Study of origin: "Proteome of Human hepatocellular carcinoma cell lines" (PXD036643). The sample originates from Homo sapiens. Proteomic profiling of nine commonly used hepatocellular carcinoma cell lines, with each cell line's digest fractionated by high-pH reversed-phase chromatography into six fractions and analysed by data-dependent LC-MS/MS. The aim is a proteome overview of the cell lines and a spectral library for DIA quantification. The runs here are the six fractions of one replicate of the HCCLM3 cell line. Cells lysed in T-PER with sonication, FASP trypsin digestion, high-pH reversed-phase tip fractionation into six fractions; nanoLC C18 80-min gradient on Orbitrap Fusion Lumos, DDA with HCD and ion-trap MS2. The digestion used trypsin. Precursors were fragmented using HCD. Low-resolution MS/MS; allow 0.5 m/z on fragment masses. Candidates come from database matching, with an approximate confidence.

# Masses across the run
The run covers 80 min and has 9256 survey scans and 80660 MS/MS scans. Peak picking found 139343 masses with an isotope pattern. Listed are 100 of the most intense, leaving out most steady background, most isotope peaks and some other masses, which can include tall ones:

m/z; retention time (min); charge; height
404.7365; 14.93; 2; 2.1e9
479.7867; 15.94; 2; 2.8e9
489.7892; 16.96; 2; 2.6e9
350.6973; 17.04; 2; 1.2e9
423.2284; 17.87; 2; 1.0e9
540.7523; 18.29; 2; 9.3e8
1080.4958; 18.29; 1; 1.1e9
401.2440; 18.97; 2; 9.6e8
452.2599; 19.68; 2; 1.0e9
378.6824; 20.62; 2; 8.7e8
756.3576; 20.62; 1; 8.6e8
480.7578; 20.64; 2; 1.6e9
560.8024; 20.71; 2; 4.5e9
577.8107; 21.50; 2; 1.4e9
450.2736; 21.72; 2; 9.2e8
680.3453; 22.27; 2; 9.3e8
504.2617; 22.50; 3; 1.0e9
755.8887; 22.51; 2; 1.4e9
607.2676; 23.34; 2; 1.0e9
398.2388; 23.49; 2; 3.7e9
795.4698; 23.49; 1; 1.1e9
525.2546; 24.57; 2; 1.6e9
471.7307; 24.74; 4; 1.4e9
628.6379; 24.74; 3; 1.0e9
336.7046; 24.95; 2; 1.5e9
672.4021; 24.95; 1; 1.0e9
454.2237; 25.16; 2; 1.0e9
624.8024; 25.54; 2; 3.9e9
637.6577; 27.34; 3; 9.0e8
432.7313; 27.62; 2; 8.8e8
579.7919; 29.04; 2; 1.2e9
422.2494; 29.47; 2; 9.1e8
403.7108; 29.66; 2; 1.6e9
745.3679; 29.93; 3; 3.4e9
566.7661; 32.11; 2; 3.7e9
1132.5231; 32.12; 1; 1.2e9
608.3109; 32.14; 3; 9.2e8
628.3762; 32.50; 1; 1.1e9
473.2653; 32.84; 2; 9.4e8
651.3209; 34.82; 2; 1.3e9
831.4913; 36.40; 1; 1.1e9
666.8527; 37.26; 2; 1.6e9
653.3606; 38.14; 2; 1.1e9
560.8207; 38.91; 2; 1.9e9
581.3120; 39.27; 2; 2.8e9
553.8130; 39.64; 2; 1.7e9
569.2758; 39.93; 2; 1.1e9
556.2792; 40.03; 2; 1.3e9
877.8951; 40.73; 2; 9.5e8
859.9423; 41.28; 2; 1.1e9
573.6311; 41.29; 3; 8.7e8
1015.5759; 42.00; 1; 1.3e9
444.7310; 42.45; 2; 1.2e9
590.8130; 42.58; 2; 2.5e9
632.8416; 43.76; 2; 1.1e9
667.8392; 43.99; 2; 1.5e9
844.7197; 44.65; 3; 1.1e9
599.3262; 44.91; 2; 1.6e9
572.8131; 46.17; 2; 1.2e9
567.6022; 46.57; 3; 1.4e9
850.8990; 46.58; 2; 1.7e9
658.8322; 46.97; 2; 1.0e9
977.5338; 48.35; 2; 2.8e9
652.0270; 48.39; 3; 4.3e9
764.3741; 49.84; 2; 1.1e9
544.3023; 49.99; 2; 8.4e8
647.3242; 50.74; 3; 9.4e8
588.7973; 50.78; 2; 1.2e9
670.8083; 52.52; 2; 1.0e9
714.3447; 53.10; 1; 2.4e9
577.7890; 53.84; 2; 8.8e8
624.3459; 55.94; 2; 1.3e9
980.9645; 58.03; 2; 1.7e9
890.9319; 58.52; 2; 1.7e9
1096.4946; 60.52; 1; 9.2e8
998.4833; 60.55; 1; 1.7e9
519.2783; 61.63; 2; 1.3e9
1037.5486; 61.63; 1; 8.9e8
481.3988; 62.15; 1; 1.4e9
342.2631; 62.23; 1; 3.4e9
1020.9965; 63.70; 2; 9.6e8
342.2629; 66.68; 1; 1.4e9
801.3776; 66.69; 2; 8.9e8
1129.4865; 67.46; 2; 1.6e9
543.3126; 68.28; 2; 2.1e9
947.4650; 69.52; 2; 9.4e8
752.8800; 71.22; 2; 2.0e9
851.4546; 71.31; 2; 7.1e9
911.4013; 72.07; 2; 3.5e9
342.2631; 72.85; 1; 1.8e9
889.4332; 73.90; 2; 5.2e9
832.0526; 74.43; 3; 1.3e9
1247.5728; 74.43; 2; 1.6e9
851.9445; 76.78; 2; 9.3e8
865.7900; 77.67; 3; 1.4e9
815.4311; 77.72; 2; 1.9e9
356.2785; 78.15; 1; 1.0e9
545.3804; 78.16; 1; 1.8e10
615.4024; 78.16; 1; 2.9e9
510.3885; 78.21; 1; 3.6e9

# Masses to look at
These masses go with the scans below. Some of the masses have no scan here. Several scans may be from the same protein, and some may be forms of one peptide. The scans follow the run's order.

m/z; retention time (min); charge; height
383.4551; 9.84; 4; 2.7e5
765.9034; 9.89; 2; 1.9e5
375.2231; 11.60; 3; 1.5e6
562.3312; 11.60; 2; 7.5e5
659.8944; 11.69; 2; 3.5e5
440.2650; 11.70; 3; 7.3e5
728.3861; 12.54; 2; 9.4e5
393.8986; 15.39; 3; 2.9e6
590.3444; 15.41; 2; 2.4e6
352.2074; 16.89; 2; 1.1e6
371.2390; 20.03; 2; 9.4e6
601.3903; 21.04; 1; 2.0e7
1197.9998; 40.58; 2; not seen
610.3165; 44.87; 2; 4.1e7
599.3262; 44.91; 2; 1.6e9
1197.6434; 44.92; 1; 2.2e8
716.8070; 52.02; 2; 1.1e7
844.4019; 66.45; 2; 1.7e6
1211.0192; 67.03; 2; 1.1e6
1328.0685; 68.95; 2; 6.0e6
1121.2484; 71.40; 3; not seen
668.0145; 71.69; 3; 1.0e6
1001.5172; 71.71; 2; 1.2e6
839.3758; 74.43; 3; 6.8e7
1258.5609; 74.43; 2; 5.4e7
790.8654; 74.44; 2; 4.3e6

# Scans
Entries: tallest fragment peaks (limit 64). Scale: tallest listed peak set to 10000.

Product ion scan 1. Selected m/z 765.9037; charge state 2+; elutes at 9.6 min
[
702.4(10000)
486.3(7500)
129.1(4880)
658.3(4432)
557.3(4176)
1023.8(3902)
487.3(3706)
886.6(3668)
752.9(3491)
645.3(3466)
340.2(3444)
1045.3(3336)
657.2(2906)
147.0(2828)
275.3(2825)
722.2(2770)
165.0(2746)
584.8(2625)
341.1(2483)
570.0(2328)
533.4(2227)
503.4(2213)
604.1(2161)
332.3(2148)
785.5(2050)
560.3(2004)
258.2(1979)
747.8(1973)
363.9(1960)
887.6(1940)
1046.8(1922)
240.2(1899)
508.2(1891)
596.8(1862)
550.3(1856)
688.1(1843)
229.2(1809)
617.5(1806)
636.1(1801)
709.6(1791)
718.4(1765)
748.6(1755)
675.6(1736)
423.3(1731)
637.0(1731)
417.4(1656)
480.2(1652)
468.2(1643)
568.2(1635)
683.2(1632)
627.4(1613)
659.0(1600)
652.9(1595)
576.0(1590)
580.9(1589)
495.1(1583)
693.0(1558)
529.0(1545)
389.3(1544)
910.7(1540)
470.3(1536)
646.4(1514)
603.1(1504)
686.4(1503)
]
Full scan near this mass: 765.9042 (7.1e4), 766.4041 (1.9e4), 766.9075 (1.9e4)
Peaks accounted for:
ion	m/z
y1-H2O	129.1
y1	147.0
y2-NH3	258.2
y2	275.3
y3	332.3
y4	389.3
y5-H2O	468.2
y5	486.3
b4	508.2
y6	557.3
y11++	580.9
a5	617.5
b5-H2O	627.4
b5	645.3
b5 isotope	646.4
y7	686.4
y13++	709.6
a6	718.4
y8	785.5
y9	886.6
y9 isotope	887.6
y10	1023.8
Peptide call: LKEHHTVEAPGGQK
Probability correct: 99%
Next best: none in contention
Protein: Calmodulin-regulated spectrin-associated protein 2 (CAMSAP2, Q08AD1)

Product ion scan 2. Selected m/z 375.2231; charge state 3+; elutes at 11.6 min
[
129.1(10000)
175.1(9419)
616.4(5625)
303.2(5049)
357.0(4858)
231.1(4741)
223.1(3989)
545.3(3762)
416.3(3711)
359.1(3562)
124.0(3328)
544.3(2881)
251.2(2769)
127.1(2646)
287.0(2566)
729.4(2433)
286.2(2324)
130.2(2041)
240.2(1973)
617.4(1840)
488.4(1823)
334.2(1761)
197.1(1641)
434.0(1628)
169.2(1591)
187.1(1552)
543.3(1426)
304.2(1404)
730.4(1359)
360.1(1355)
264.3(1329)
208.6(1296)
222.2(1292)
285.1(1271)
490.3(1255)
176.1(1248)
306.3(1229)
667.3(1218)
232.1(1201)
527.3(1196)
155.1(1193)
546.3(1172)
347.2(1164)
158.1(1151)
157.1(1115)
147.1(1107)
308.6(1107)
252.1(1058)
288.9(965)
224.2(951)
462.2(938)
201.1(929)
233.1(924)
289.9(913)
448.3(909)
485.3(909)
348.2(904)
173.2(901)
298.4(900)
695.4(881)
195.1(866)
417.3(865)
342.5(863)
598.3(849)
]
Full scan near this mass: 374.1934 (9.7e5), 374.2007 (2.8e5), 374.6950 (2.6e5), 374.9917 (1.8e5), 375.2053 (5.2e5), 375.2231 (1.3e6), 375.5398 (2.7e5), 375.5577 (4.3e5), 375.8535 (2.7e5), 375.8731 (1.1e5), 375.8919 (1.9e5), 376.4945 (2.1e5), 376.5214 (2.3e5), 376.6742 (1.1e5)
Peaks accounted for:
ion	m/z
y1-H2O	157.1
y1-NH3	158.1
y1	175.1
y2-NH3	286.2
y2	303.2
y3	416.3
y3 isotope	417.3
y7++	434.0
b4-H2O	490.3
y4	545.3
y4 isotope	546.3
y5	616.4
y5 isotope	617.4
y6	729.4
y6 isotope	730.4
Peptide call: EKHLAEIKR
Probability correct: 99%
Next best: none in contention
Protein: Tumor protein D52 (TPD52, P55327)

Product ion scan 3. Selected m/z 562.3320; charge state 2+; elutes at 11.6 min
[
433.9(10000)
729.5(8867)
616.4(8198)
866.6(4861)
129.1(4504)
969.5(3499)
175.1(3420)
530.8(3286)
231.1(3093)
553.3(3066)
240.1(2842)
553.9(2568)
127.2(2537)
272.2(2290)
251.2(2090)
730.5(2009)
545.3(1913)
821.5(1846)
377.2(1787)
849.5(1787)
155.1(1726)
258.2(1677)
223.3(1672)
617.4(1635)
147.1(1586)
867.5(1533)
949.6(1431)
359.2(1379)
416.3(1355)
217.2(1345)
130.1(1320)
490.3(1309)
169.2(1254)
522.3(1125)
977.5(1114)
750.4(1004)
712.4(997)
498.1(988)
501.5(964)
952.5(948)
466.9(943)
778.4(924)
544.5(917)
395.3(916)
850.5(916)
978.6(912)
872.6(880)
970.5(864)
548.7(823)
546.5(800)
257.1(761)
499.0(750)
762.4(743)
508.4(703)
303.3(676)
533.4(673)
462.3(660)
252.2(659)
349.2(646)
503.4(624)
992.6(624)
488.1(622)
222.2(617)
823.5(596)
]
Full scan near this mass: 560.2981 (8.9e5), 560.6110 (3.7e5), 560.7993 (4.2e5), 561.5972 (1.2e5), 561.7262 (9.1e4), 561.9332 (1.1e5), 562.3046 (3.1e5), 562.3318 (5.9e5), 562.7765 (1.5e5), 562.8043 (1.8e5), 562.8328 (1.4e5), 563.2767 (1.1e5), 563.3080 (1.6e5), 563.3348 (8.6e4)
Same neutral mass as scan 2, in a different charge state and at about the same time. Shared peaks include scan 2's y1, y2, y3, y4, y5, y6 and y7++.
Peaks accounted for:
ion	m/z
y1	175.1
b2-H2O	240.1
b2	258.2
y2	303.3
b3-H2O	377.2
b3	395.3
y3	416.3
y7++	433.9
b4-H2O	490.3
y8++	498.1
b4	508.4
y4	545.3
precursor-H2O++	553.3
y5	616.4
y5 isotope	617.4
y6-NH3	712.4
y6	729.5
y6 isotope	730.5
b7	821.5
y7-NH3	849.5
y7-NH3 isotope	850.5
y7	866.6
y7 isotope	867.5
b8	949.6
Peptide call: EKHLAEIKR
Probability correct: 99%
Next best: none in contention
Protein: Tumor protein D52 (TPD52, P55327)

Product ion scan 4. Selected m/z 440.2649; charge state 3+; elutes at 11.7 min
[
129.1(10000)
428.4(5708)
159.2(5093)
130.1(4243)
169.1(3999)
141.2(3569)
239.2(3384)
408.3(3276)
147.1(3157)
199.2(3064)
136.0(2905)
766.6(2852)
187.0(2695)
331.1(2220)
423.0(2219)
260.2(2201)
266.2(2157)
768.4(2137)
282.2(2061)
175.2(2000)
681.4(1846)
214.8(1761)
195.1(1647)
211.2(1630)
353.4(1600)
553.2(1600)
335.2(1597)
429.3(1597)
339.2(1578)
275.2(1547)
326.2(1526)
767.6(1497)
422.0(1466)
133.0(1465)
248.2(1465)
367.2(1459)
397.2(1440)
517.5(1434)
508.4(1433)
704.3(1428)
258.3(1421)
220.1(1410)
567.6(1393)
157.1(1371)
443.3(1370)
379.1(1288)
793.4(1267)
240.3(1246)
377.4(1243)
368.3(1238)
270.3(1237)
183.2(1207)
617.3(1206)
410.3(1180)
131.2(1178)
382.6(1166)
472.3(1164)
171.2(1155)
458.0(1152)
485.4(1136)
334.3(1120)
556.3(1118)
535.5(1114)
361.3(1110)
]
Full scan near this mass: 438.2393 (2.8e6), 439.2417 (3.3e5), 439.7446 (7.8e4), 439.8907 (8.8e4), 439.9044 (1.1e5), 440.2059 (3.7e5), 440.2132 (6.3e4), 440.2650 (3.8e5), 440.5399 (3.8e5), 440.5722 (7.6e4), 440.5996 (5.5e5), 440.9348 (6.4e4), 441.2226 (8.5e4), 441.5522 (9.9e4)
Peaks accounted for:
ion	m/z
y1-H2O	129.1
y1	147.1
a2	159.2
b2-H2O	169.1
b2	187.0
y4++	214.8
y2	260.2
y6++	335.2
a4	397.2
y4-H2O	410.3
y4	428.4
y4 isotope	429.3
b5	553.2
y5	556.3
y7	766.6
y7 isotope	767.6
Peptide call: GETHKPLKPALK
Probability correct: 99%
Next best: none in contention
Protein: Chloride channel protein 2 (CLCN2, P51788)

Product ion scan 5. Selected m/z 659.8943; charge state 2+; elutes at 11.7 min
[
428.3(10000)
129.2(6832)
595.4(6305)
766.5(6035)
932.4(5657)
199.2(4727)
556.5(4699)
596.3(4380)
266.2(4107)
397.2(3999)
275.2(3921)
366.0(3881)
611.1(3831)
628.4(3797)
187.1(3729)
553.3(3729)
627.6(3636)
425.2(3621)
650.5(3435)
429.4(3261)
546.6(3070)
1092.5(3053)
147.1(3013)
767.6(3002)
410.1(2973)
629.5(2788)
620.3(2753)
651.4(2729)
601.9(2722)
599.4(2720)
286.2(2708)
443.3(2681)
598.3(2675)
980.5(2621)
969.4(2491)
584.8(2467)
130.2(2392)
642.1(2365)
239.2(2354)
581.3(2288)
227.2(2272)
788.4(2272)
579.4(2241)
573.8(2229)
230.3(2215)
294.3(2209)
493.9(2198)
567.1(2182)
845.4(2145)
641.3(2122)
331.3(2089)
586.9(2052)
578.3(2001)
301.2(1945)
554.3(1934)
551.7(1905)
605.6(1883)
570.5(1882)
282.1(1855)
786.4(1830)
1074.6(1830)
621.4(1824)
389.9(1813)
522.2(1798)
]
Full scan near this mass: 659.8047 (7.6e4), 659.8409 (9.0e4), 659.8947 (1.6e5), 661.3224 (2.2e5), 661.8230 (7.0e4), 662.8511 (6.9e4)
The same neutral mass as scan 4, in a different charge state and at about the same time. The peaks in common include that scan's b2, b5, y1, y4, y5 and y7.
Peaks accounted for:
ion	m/z
y1-H2O	129.2
y1	147.1
b2	187.1
y3	331.3
a4	397.2
b4	425.2
y4	428.3
y4 isotope	429.4
b5	553.3
y5	556.5
y10++	567.1
b11++	586.9
y7	766.5
y7 isotope	767.6
Peptide call: GETHKPLKPALK
Probability correct: 99%
Next best: none in contention
Protein: Chloride channel protein 2 (CLCN2, P51788)

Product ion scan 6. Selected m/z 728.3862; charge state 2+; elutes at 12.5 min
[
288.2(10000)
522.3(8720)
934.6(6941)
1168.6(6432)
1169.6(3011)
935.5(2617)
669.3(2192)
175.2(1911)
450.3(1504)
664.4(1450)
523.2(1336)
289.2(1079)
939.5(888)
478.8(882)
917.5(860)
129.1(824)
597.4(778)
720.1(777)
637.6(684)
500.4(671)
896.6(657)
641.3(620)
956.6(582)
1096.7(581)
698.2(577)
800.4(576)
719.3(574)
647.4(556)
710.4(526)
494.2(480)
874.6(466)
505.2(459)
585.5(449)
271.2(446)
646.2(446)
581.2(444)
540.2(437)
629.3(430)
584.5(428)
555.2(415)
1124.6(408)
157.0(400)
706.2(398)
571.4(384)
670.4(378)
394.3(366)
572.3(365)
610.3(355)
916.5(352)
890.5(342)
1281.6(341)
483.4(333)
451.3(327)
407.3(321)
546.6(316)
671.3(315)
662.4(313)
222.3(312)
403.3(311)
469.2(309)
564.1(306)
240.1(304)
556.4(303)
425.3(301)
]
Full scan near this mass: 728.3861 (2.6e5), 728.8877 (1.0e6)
Peaks accounted for: no ion series assigned
Peptide call: no confident match

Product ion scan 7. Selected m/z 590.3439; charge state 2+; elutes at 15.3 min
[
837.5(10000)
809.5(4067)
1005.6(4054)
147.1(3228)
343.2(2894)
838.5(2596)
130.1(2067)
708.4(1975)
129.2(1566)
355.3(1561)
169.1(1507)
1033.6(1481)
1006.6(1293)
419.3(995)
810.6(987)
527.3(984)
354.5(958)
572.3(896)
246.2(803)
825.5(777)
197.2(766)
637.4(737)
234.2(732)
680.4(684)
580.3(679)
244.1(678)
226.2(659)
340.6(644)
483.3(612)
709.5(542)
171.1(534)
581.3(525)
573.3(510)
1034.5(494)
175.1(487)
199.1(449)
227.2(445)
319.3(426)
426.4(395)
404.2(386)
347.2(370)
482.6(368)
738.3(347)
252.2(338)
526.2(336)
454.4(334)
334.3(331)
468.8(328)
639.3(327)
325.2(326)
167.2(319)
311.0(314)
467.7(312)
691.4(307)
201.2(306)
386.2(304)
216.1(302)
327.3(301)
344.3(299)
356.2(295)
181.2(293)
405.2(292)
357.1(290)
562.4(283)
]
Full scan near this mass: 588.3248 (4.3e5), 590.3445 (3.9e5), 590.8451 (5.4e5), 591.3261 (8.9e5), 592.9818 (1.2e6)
Peaks accounted for:
ion	m/z
y1-H2O	129.2
y1-NH3	130.1
y1	147.1
a2	171.1
b2-H2O	181.2
b2	199.1
y2	246.2
y3-H2O	325.2
a3	327.3
y3	343.2
b3	355.3
b3 isotope	356.2
b8++	419.3
y4-H2O	454.4
y5-NH3	526.2
b5-H2O	562.4
b5	580.3
b6	637.4
a7	680.4
b7-NH3	691.4
b7	708.4
b7 isotope	709.5
a8	809.5
y8	825.5
b8	837.5
b8 isotope	838.5
a10	1005.6
b10	1033.6
b10 isotope	1034.5
Peptide call: VVRPQGAEPVK
Probability correct: 99%
Next best: none in contention
Protein: Calmodulin-regulated spectrin-associated protein 2 (CAMSAP2, Q08AD1)

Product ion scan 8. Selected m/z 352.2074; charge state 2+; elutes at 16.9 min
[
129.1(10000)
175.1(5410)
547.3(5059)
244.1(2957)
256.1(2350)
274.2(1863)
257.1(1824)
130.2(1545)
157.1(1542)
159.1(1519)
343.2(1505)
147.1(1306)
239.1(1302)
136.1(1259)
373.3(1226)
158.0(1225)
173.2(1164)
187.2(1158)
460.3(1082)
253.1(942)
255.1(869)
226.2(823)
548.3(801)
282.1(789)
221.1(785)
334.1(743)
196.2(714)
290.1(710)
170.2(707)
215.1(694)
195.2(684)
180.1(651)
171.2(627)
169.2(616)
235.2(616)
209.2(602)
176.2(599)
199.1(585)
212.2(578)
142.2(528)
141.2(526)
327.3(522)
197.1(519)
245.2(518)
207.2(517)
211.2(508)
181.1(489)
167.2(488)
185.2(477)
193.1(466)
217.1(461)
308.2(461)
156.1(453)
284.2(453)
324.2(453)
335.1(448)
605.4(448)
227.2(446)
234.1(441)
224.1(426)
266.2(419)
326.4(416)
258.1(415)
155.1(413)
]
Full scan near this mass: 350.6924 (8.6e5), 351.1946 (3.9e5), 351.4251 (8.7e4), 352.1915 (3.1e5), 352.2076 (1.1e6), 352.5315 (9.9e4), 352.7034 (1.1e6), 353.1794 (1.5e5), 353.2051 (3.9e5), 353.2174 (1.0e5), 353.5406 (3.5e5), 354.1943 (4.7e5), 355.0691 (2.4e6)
Peaks accounted for:
ion	m/z
a2	129.1
b2	157.1
y1	175.1
b3-H2O	226.2
b3	244.1
y2-H2O	256.1
y2	274.2
precursor-H2O++	343.2
y3	373.3
y4	460.3
y5	547.3
y5 isotope	548.3
Peptide call: GVSSVVR
Probability correct: 99%
Next best: none in contention
Protein: Phosphorylase b kinase gamma catalytic chain, liver/testis isoform (PHKG2, P15735) (or a close relative)

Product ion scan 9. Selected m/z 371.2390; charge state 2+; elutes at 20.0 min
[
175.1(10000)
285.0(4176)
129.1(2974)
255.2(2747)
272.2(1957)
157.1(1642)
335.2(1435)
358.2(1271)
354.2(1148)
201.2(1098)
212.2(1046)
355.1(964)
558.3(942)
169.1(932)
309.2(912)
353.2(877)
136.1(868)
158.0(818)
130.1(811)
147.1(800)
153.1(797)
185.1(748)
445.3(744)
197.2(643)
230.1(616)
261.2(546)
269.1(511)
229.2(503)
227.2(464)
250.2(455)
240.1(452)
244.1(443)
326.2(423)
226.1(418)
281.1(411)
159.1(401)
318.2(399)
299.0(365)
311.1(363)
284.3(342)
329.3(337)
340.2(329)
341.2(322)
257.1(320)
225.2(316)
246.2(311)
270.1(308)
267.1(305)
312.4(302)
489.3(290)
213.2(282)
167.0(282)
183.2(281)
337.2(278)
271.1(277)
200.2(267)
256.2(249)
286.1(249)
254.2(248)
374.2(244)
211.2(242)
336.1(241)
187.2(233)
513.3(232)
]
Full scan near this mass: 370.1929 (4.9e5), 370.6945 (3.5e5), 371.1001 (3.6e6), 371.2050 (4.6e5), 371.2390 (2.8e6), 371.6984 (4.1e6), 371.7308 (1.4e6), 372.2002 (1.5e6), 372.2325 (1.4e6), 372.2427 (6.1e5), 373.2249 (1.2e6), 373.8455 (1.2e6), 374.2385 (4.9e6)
Peaks accounted for:
ion	m/z
y1-H2O	157.1
b2-NH3	169.1
y1	175.1
y2-NH3	255.2
a3	257.1
b3-H2O	267.1
y2	272.2
b3	285.0
y3	329.3
Peptide call: KGVKGPR
Probability correct: 50%
Next best: none in contention
Protein: Collagen alpha-5(VI) chain (COL6A5, A8TX70), if the peptide is right

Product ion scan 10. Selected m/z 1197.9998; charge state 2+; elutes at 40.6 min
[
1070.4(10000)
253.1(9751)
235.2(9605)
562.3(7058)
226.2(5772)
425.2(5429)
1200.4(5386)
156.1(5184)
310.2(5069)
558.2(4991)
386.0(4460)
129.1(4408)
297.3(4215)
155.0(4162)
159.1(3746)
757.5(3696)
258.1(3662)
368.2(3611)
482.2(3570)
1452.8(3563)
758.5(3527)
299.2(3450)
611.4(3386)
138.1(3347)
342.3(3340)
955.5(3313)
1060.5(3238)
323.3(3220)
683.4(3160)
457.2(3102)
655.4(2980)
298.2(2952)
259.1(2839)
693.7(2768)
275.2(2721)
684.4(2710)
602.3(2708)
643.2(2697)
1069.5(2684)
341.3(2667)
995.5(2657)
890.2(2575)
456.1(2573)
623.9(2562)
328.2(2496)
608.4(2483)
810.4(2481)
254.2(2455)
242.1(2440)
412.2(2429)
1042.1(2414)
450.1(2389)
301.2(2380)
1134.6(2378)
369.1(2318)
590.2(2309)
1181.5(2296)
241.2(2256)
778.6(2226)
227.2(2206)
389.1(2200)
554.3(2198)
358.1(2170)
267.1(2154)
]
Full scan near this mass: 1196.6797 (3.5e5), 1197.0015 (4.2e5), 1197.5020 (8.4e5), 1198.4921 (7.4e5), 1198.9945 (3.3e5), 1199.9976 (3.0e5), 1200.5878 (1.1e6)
Peaks accounted for:
ion	m/z
y1-H2O	138.1
y1	156.1
y2-H2O	235.2
y2	253.1
b4	299.2
a5	358.1
y3	368.2
y4	425.2
b7-H2O	482.2
y5	562.3
b10-H2O	683.4
y7	810.4
y9	1060.5
y13	1452.8
Peptide call: GSGPSGGSGGGANGTSFSYTFHGDPH
Probability correct: 90%
Next best: none in contention
Protein: DnaJ homolog subfamily B member 1 (DNAJB1, P25685)

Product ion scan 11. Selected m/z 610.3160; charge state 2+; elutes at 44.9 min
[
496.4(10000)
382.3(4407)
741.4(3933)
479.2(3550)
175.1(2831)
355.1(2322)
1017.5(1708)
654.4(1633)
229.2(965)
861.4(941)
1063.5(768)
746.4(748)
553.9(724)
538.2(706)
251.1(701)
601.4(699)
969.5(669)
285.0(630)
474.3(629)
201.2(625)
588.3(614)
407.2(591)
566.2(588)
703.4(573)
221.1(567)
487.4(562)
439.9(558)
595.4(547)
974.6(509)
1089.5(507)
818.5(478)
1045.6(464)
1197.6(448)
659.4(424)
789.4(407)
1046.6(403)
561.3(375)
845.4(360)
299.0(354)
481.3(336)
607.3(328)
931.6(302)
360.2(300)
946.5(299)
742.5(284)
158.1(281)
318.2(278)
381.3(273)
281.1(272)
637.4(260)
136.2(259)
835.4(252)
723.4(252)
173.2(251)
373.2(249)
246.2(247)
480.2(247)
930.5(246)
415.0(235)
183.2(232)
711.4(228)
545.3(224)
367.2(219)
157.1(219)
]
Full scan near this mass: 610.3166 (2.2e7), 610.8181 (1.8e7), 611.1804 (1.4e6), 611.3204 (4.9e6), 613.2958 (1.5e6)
Peaks accounted for:
ion	m/z
y1-H2O	157.1
y1-NH3	158.1
y1	175.1
y2-NH3	229.2
y2	246.2
b2	251.1
b4	479.2
b4 isotope	480.2
a5	538.2
y10++	553.9
b5	566.2
precursor-H2O++	601.4
y6-NH3	637.4
y6	654.4
y7-H2O	723.4
y7	741.4
a8	845.4
a9	946.5
y9	969.5
b9	974.6
a10	1017.5
b10	1045.6
y10-NH3	1089.5
Peptide call: LDIDSPPITAR + a sodium ion in place of a proton (+21.982 Da) (site open)
Probability correct: 90%
Next best: none in contention
Protein: Pyruvate kinase PKM (PKM, P14618)

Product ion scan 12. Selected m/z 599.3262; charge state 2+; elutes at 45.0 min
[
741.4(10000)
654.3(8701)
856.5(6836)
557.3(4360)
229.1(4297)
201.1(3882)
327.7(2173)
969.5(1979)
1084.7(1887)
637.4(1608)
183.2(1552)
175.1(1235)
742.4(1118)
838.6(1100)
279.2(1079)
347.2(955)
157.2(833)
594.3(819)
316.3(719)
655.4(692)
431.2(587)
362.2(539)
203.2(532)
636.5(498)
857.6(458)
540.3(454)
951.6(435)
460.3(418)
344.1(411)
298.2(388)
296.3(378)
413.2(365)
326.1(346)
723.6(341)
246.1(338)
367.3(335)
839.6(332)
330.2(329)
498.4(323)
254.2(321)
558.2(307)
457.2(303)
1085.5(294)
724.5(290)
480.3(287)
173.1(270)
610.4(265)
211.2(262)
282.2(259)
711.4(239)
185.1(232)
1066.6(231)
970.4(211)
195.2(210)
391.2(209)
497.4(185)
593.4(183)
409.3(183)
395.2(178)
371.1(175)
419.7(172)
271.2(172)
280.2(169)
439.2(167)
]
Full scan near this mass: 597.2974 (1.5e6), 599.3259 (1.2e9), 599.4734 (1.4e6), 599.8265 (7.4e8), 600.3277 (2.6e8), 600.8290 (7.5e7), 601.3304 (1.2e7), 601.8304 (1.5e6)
Relative to scan 11, this peptide measures about 21.98 Da lighter. Recurring here: that scan's y1, y2, y6, y7 and y9. Shifted by that mass: that scan's b2 to 229.1, b4 to 457.2.
Peaks accounted for:
ion	m/z
y1-H2O	157.2
y1	175.1
a2	201.1
b2-H2O	211.2
b2	229.1
y2	246.1
y5++	279.2
y6++	327.7
y3-NH3	330.2
y3	347.2
b4-H2O	439.2
b4	457.2
y4	460.3
y5-NH3	540.3
y5	557.3
y5 isotope	558.2
y6-H2O	636.5
y6-NH3	637.4
y6	654.3
y6 isotope	655.4
y7	741.4
y7 isotope	742.4
y8	856.5
y8 isotope	857.6
y9-H2O	951.6
y9	969.5
y9 isotope	970.4
y10-H2O	1066.6
y10	1084.7
Peptide call: LDIDSPPITAR
Probability correct: 99%
Next best: none in contention
Protein: Pyruvate kinase PKM (PKM, P14618)

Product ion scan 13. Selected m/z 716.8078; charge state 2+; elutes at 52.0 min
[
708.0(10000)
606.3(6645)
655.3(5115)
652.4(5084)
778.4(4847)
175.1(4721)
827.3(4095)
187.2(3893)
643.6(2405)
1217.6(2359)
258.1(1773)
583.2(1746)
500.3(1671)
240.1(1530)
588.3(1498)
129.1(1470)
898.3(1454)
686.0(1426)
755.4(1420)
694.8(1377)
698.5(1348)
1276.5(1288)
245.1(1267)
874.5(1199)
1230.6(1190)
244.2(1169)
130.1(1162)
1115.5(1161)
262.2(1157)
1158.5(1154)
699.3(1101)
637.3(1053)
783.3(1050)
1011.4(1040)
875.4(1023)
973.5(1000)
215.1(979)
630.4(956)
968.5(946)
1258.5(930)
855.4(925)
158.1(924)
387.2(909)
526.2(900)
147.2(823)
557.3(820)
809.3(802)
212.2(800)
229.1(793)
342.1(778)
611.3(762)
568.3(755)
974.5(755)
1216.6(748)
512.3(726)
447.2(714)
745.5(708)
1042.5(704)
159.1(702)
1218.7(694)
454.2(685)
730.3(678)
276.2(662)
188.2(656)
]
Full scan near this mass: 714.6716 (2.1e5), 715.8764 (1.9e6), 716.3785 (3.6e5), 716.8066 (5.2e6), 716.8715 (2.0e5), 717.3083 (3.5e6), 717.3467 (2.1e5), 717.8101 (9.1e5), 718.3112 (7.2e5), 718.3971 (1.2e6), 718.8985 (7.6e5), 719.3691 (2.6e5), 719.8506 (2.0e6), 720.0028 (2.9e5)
Peaks accounted for: no ion series assigned
Peptide call: not identified

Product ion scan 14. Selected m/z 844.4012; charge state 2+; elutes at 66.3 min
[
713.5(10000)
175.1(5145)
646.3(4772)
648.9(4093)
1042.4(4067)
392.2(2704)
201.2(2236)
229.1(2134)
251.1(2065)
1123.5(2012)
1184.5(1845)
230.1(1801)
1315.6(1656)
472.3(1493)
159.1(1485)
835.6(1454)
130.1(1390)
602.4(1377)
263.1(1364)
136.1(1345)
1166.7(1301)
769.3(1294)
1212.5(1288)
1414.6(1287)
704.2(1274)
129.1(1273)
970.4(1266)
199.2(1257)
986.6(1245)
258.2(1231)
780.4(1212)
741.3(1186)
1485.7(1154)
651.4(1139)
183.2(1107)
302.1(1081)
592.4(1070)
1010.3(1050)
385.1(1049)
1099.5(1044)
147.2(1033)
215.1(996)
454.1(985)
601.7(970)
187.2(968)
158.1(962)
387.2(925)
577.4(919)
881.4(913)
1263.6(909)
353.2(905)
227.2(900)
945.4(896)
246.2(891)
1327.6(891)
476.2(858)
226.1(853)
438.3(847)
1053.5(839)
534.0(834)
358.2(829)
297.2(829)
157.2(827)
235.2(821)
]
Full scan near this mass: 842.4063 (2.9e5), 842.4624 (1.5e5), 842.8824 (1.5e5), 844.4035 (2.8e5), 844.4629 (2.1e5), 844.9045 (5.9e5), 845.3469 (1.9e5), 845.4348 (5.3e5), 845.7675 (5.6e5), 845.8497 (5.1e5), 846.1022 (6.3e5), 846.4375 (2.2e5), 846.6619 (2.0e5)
Peaks accounted for: no ion series assigned
Peptide call: no confident match

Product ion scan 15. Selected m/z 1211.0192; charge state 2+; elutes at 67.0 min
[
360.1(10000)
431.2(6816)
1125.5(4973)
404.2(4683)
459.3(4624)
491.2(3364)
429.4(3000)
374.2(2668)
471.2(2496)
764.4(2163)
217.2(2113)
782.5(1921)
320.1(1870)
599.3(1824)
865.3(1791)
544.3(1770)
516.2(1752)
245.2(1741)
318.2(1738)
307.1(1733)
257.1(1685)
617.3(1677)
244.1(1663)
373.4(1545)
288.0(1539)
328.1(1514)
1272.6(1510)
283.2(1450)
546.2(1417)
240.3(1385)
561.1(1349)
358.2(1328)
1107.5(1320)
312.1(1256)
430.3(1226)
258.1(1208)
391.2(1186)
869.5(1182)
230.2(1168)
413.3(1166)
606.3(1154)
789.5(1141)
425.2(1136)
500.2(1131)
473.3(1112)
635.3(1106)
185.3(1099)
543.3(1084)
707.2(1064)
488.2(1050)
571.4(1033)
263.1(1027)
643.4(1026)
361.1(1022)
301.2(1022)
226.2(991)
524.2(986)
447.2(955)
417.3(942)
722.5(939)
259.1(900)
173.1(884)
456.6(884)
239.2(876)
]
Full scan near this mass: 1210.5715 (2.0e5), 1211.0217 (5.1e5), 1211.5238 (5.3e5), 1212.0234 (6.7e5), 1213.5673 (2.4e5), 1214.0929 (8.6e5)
Peaks accounted for:
ion	m/z
b2	244.1
y2	307.1
b3-NH3	374.2
b3	391.2
y3	404.2
b4-NH3	431.2
y4	491.2
b5-H2O	543.3
b5-NH3	544.3
b5	561.1
y5	606.3
y6	707.2
y7	764.4
y8	865.3
y10-H2O	1107.5
y10	1125.5
y11	1272.6
Peptide call: QDFGLVEEAC(cam)FPYTGTDSPC(cam)K
Probability correct: 99%
Next best: none in contention
Protein: Dipeptidyl peptidase 1 (CTSC, P53634)

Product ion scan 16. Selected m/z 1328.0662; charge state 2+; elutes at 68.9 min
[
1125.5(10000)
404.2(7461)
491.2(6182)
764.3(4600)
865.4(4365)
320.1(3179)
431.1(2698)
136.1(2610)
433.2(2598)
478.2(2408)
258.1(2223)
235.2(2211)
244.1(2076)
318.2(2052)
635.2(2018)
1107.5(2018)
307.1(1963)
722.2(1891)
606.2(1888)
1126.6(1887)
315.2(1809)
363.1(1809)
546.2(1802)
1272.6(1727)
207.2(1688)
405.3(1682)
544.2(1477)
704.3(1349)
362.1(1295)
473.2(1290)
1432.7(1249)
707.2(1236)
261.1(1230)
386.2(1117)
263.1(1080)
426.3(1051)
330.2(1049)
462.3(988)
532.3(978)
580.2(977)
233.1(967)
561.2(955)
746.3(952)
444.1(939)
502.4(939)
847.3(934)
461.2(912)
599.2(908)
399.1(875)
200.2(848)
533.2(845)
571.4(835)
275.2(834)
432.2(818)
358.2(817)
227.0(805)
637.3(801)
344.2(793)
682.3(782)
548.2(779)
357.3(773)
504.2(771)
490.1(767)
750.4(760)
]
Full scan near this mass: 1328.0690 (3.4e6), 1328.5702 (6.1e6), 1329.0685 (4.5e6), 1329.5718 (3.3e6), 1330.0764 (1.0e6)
Against scan 15, the neutral mass is about 234.09 Da heavier. The peaks in common include that scan's y3, y4, y5, y6, y7, y8, y10 and y11. Moved by the same mass: that scan's b2 to 478.2 (b4 here).
Peaks accounted for:
ion	m/z
a2	207.2
b2	235.2
y2	307.1
b3	363.1
y3-H2O	386.2
y3	404.2
y3 isotope	405.3
b4-NH3	461.2
y4-H2O	473.2
b4	478.2
y4	491.2
y5	606.2
b6	682.3
y6	707.2
y7-H2O	746.3
y7	764.3
y8-H2O	847.3
y8	865.4
y10-H2O	1107.5
y10	1125.5
y10 isotope	1126.6
y11	1272.6
y12	1432.7
Peptide call: YAQDFGLVEEAC(cam)FPYTGTDSPC(cam)K
Probability correct: 99%
Next best: none in contention
Protein: Dipeptidyl peptidase 1 (CTSC, P53634)

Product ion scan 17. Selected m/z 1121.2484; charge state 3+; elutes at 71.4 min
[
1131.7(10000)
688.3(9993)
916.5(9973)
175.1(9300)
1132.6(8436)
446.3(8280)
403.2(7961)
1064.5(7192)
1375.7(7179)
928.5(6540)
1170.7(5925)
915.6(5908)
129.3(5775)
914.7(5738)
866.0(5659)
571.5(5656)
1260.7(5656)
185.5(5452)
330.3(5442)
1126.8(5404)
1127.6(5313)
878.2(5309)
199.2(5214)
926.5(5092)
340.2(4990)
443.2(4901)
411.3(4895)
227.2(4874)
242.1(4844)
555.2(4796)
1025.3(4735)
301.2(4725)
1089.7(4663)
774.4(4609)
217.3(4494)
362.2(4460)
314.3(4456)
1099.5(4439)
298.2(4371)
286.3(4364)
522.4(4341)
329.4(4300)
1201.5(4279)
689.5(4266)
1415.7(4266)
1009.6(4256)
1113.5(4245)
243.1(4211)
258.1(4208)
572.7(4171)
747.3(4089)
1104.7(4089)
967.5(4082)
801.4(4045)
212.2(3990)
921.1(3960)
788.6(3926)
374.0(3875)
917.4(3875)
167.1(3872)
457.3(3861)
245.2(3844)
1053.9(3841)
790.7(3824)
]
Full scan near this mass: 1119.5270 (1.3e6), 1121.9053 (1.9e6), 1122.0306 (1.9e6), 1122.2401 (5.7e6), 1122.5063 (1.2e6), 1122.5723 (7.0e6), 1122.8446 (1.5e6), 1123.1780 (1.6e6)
Peaks accounted for: no ion series assigned
Peptide call: unassigned

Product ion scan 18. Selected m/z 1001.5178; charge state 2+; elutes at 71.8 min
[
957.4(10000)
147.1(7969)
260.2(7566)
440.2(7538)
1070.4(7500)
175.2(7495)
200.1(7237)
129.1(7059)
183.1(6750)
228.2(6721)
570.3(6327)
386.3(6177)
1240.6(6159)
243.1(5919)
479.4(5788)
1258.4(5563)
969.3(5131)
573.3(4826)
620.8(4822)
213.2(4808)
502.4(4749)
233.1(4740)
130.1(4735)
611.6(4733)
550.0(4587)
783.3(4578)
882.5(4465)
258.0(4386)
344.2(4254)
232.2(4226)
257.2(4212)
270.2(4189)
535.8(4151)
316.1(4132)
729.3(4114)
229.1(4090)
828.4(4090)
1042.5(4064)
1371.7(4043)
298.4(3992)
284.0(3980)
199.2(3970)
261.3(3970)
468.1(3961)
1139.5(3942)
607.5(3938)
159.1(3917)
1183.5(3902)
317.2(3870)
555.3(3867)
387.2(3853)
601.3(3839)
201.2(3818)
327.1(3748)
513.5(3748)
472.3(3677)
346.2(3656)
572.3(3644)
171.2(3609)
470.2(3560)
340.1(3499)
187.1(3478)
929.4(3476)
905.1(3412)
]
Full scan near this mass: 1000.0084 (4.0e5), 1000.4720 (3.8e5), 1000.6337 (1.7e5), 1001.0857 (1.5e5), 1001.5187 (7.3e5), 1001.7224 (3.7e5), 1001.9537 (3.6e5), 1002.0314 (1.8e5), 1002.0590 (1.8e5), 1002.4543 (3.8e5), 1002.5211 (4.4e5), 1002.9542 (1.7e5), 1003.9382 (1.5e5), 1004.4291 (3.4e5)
Peaks accounted for:
ion	m/z
y1-H2O	129.1
y1	147.1
y2	260.2
b4	472.3
y4	502.4
b5	601.3
b6	729.3
b7	828.4
b8	957.4
b10-H2O	1139.5
b11-H2O	1240.6
b12	1371.7
Peptide call: ERGEEQVELSTIEELIK
Probability correct: 99%
Next best: none in contention
Protein: Phospholipid transfer protein C2CD2L (C2CD2L, O14523)

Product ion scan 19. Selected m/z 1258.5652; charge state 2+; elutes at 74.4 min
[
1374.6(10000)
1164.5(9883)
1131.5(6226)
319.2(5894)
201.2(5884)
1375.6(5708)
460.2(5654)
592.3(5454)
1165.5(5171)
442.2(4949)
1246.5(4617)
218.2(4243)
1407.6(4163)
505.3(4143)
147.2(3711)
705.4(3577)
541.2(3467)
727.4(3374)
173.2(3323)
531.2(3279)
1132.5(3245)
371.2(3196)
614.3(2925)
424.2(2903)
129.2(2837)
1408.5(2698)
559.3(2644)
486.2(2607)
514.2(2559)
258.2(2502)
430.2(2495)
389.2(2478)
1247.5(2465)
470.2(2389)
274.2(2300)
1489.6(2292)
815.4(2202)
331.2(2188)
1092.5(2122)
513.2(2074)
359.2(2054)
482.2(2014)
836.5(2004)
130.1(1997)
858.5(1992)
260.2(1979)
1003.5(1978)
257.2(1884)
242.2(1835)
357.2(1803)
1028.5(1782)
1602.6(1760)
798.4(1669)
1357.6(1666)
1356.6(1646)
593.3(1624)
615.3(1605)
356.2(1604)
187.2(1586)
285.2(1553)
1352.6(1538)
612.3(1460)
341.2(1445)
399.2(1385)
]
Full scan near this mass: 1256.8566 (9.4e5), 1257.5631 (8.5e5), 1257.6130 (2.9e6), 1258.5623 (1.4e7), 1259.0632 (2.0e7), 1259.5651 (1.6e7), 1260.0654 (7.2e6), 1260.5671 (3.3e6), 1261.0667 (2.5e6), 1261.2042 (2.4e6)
Peaks accounted for:
ion	m/z
y1-H2O	129.2
y1	147.2
a2	173.2
b2	201.2
y2	218.2
b3	258.2
y3	319.2
y4-H2O	430.2
b5-H2O	442.2
b5	460.2
y5	505.3
a6	531.2
b6-H2O	541.2
b6	559.3
y6	592.3
y6 isotope	593.3
b7-H2O	612.3
y7	705.4
b8-NH3	727.4
b9-NH3	798.4
b9	815.4
y8	836.5
y10-NH3	1092.5
y11	1246.5
y11 isotope	1247.5
y13-H2O	1356.6
y13-NH3	1357.6
y13	1374.6
y13 isotope	1375.6
b15	1407.6
b15 isotope	1408.5
y14	1489.6
y15	1602.6
Peptide call: AEGSDVANAVLDGADC(cam)IMLSGETAK with a sodium ion in place of a proton (+21.982 Da); the site is not settled
Probability correct: 90%
Next best: none in contention
Protein: Pyruvate kinase PKM (PKM, P14618)

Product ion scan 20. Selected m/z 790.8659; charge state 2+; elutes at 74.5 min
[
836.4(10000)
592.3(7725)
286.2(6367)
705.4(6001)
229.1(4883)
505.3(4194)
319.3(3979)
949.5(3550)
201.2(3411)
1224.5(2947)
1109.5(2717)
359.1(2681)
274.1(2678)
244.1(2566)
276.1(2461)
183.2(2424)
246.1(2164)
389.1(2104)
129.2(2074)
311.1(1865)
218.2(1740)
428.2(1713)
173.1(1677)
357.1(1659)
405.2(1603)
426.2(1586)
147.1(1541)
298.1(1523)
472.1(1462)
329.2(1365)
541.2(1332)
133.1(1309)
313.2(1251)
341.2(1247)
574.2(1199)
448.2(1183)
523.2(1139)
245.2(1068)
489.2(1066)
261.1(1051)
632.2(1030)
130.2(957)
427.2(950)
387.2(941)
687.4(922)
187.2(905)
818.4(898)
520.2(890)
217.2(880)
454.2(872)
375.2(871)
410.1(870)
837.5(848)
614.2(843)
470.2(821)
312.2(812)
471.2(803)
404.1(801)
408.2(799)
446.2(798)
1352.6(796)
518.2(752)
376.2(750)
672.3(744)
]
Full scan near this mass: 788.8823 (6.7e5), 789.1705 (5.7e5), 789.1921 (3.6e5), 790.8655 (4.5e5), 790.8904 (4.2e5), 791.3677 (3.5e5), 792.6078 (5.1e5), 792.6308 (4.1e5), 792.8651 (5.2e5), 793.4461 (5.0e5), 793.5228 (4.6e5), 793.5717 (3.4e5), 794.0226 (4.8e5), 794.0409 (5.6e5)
Relative to scan 19, this peptide measures about 935.40 Da lighter. The two peak together, so the shorter may have broken off the longer in the ion source. Recurring here: that scan's y1, y2, y3, y5, y6, y7 and y8. Moved by the same mass: that scan's b15 to 472.1 (b5 here).
Peaks accounted for:
ion	m/z
y1-H2O	129.2
y1	147.1
a2	201.2
y2	218.2
b2	229.1
b3	286.2
y3	319.3
a4	329.2
b4	357.1
y4	448.2
b5-H2O	454.2
b5	472.1
y5	505.3
y6	592.3
b6-H2O	614.2
b6	632.2
y7-H2O	687.4
y7	705.4
y8-H2O	818.4
y8	836.4
y8 isotope	837.5
y9	949.5
y10	1109.5
y11	1224.5
y13	1352.6
Peptide call: LDGADC(cam)IMLSGETAK
Probability correct: 99%
Next best: none in contention
Protein: Pyruvate kinase PKM (PKM, P14618) (or a close relative)

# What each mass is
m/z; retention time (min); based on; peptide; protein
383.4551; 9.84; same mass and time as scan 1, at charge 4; LKEHHTVEAPGGQK; CAMSAP2
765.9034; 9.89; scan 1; LKEHHTVEAPGGQK; CAMSAP2
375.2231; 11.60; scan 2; EKHLAEIKR; TPD52
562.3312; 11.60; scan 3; EKHLAEIKR; TPD52
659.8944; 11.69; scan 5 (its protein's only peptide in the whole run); GETHKPLKPALK; CLCN2 (rests on one peptide)
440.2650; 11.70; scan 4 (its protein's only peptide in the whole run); GETHKPLKPALK; CLCN2 (rests on one peptide)
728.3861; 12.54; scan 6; unknown; -
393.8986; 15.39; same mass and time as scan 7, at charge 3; VVRPQGAEPVK; CAMSAP2
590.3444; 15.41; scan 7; VVRPQGAEPVK; CAMSAP2
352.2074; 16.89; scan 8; GVSSVVR; PHKG2 (or a close relative)
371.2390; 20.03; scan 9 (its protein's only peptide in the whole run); KGVKGPR (only a guess); COL6A5, if the peptide is right (rests on one peptide)
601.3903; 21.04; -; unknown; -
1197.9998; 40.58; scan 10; GSGPSGGSGGGANGTSFSYTFHGDPH; DNAJB1
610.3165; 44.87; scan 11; LDIDSPPITAR with a sodium ion in place of a proton (+21.982 Da); the site is not settled; PKM
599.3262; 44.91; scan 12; LDIDSPPITAR; PKM
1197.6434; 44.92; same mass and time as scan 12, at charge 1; LDIDSPPITAR; PKM
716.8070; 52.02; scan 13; unknown; -
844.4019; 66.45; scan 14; unknown; -
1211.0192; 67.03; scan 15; QDFGLVEEAC(cam)FPYTGTDSPC(cam)K; CTSC
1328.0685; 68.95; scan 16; YAQDFGLVEEAC(cam)FPYTGTDSPC(cam)K; CTSC
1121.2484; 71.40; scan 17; unknown; -
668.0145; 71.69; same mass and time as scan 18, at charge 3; ERGEEQVELSTIEELIK; C2CD2L
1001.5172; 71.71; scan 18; ERGEEQVELSTIEELIK; C2CD2L
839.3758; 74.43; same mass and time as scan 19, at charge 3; AEGSDVANAVLDGADC(cam)IMLSGETAK with a sodium ion in place of a proton (+21.982 Da); the site is not settled; PKM
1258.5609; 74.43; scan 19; AEGSDVANAVLDGADC(cam)IMLSGETAK with a sodium ion in place of a proton (+21.982 Da) (unlocalised); PKM
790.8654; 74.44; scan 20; LDGADC(cam)IMLSGETAK; PKM (or a close relative)

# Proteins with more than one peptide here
- Scans 1 and 7: 2 peptides of Calmodulin-regulated spectrin-associated protein 2 (CAMSAP2, Q08AD1). These scans cover residues 202-215 and 346-356 of its 1489 residues.
- Scans 11, 12, 19 and 20: 3 peptides of Pyruvate kinase PKM (PKM, P14618). These scans cover residues 33-43 and 343-367 of its 531 residues. 1 of the peptides could also come from a close relative.
- Scans 15 and 16: 2 peptides of Dipeptidyl peptidase 1 (CTSC, P53634). These scans cover residues 310-332 of its 463 residues.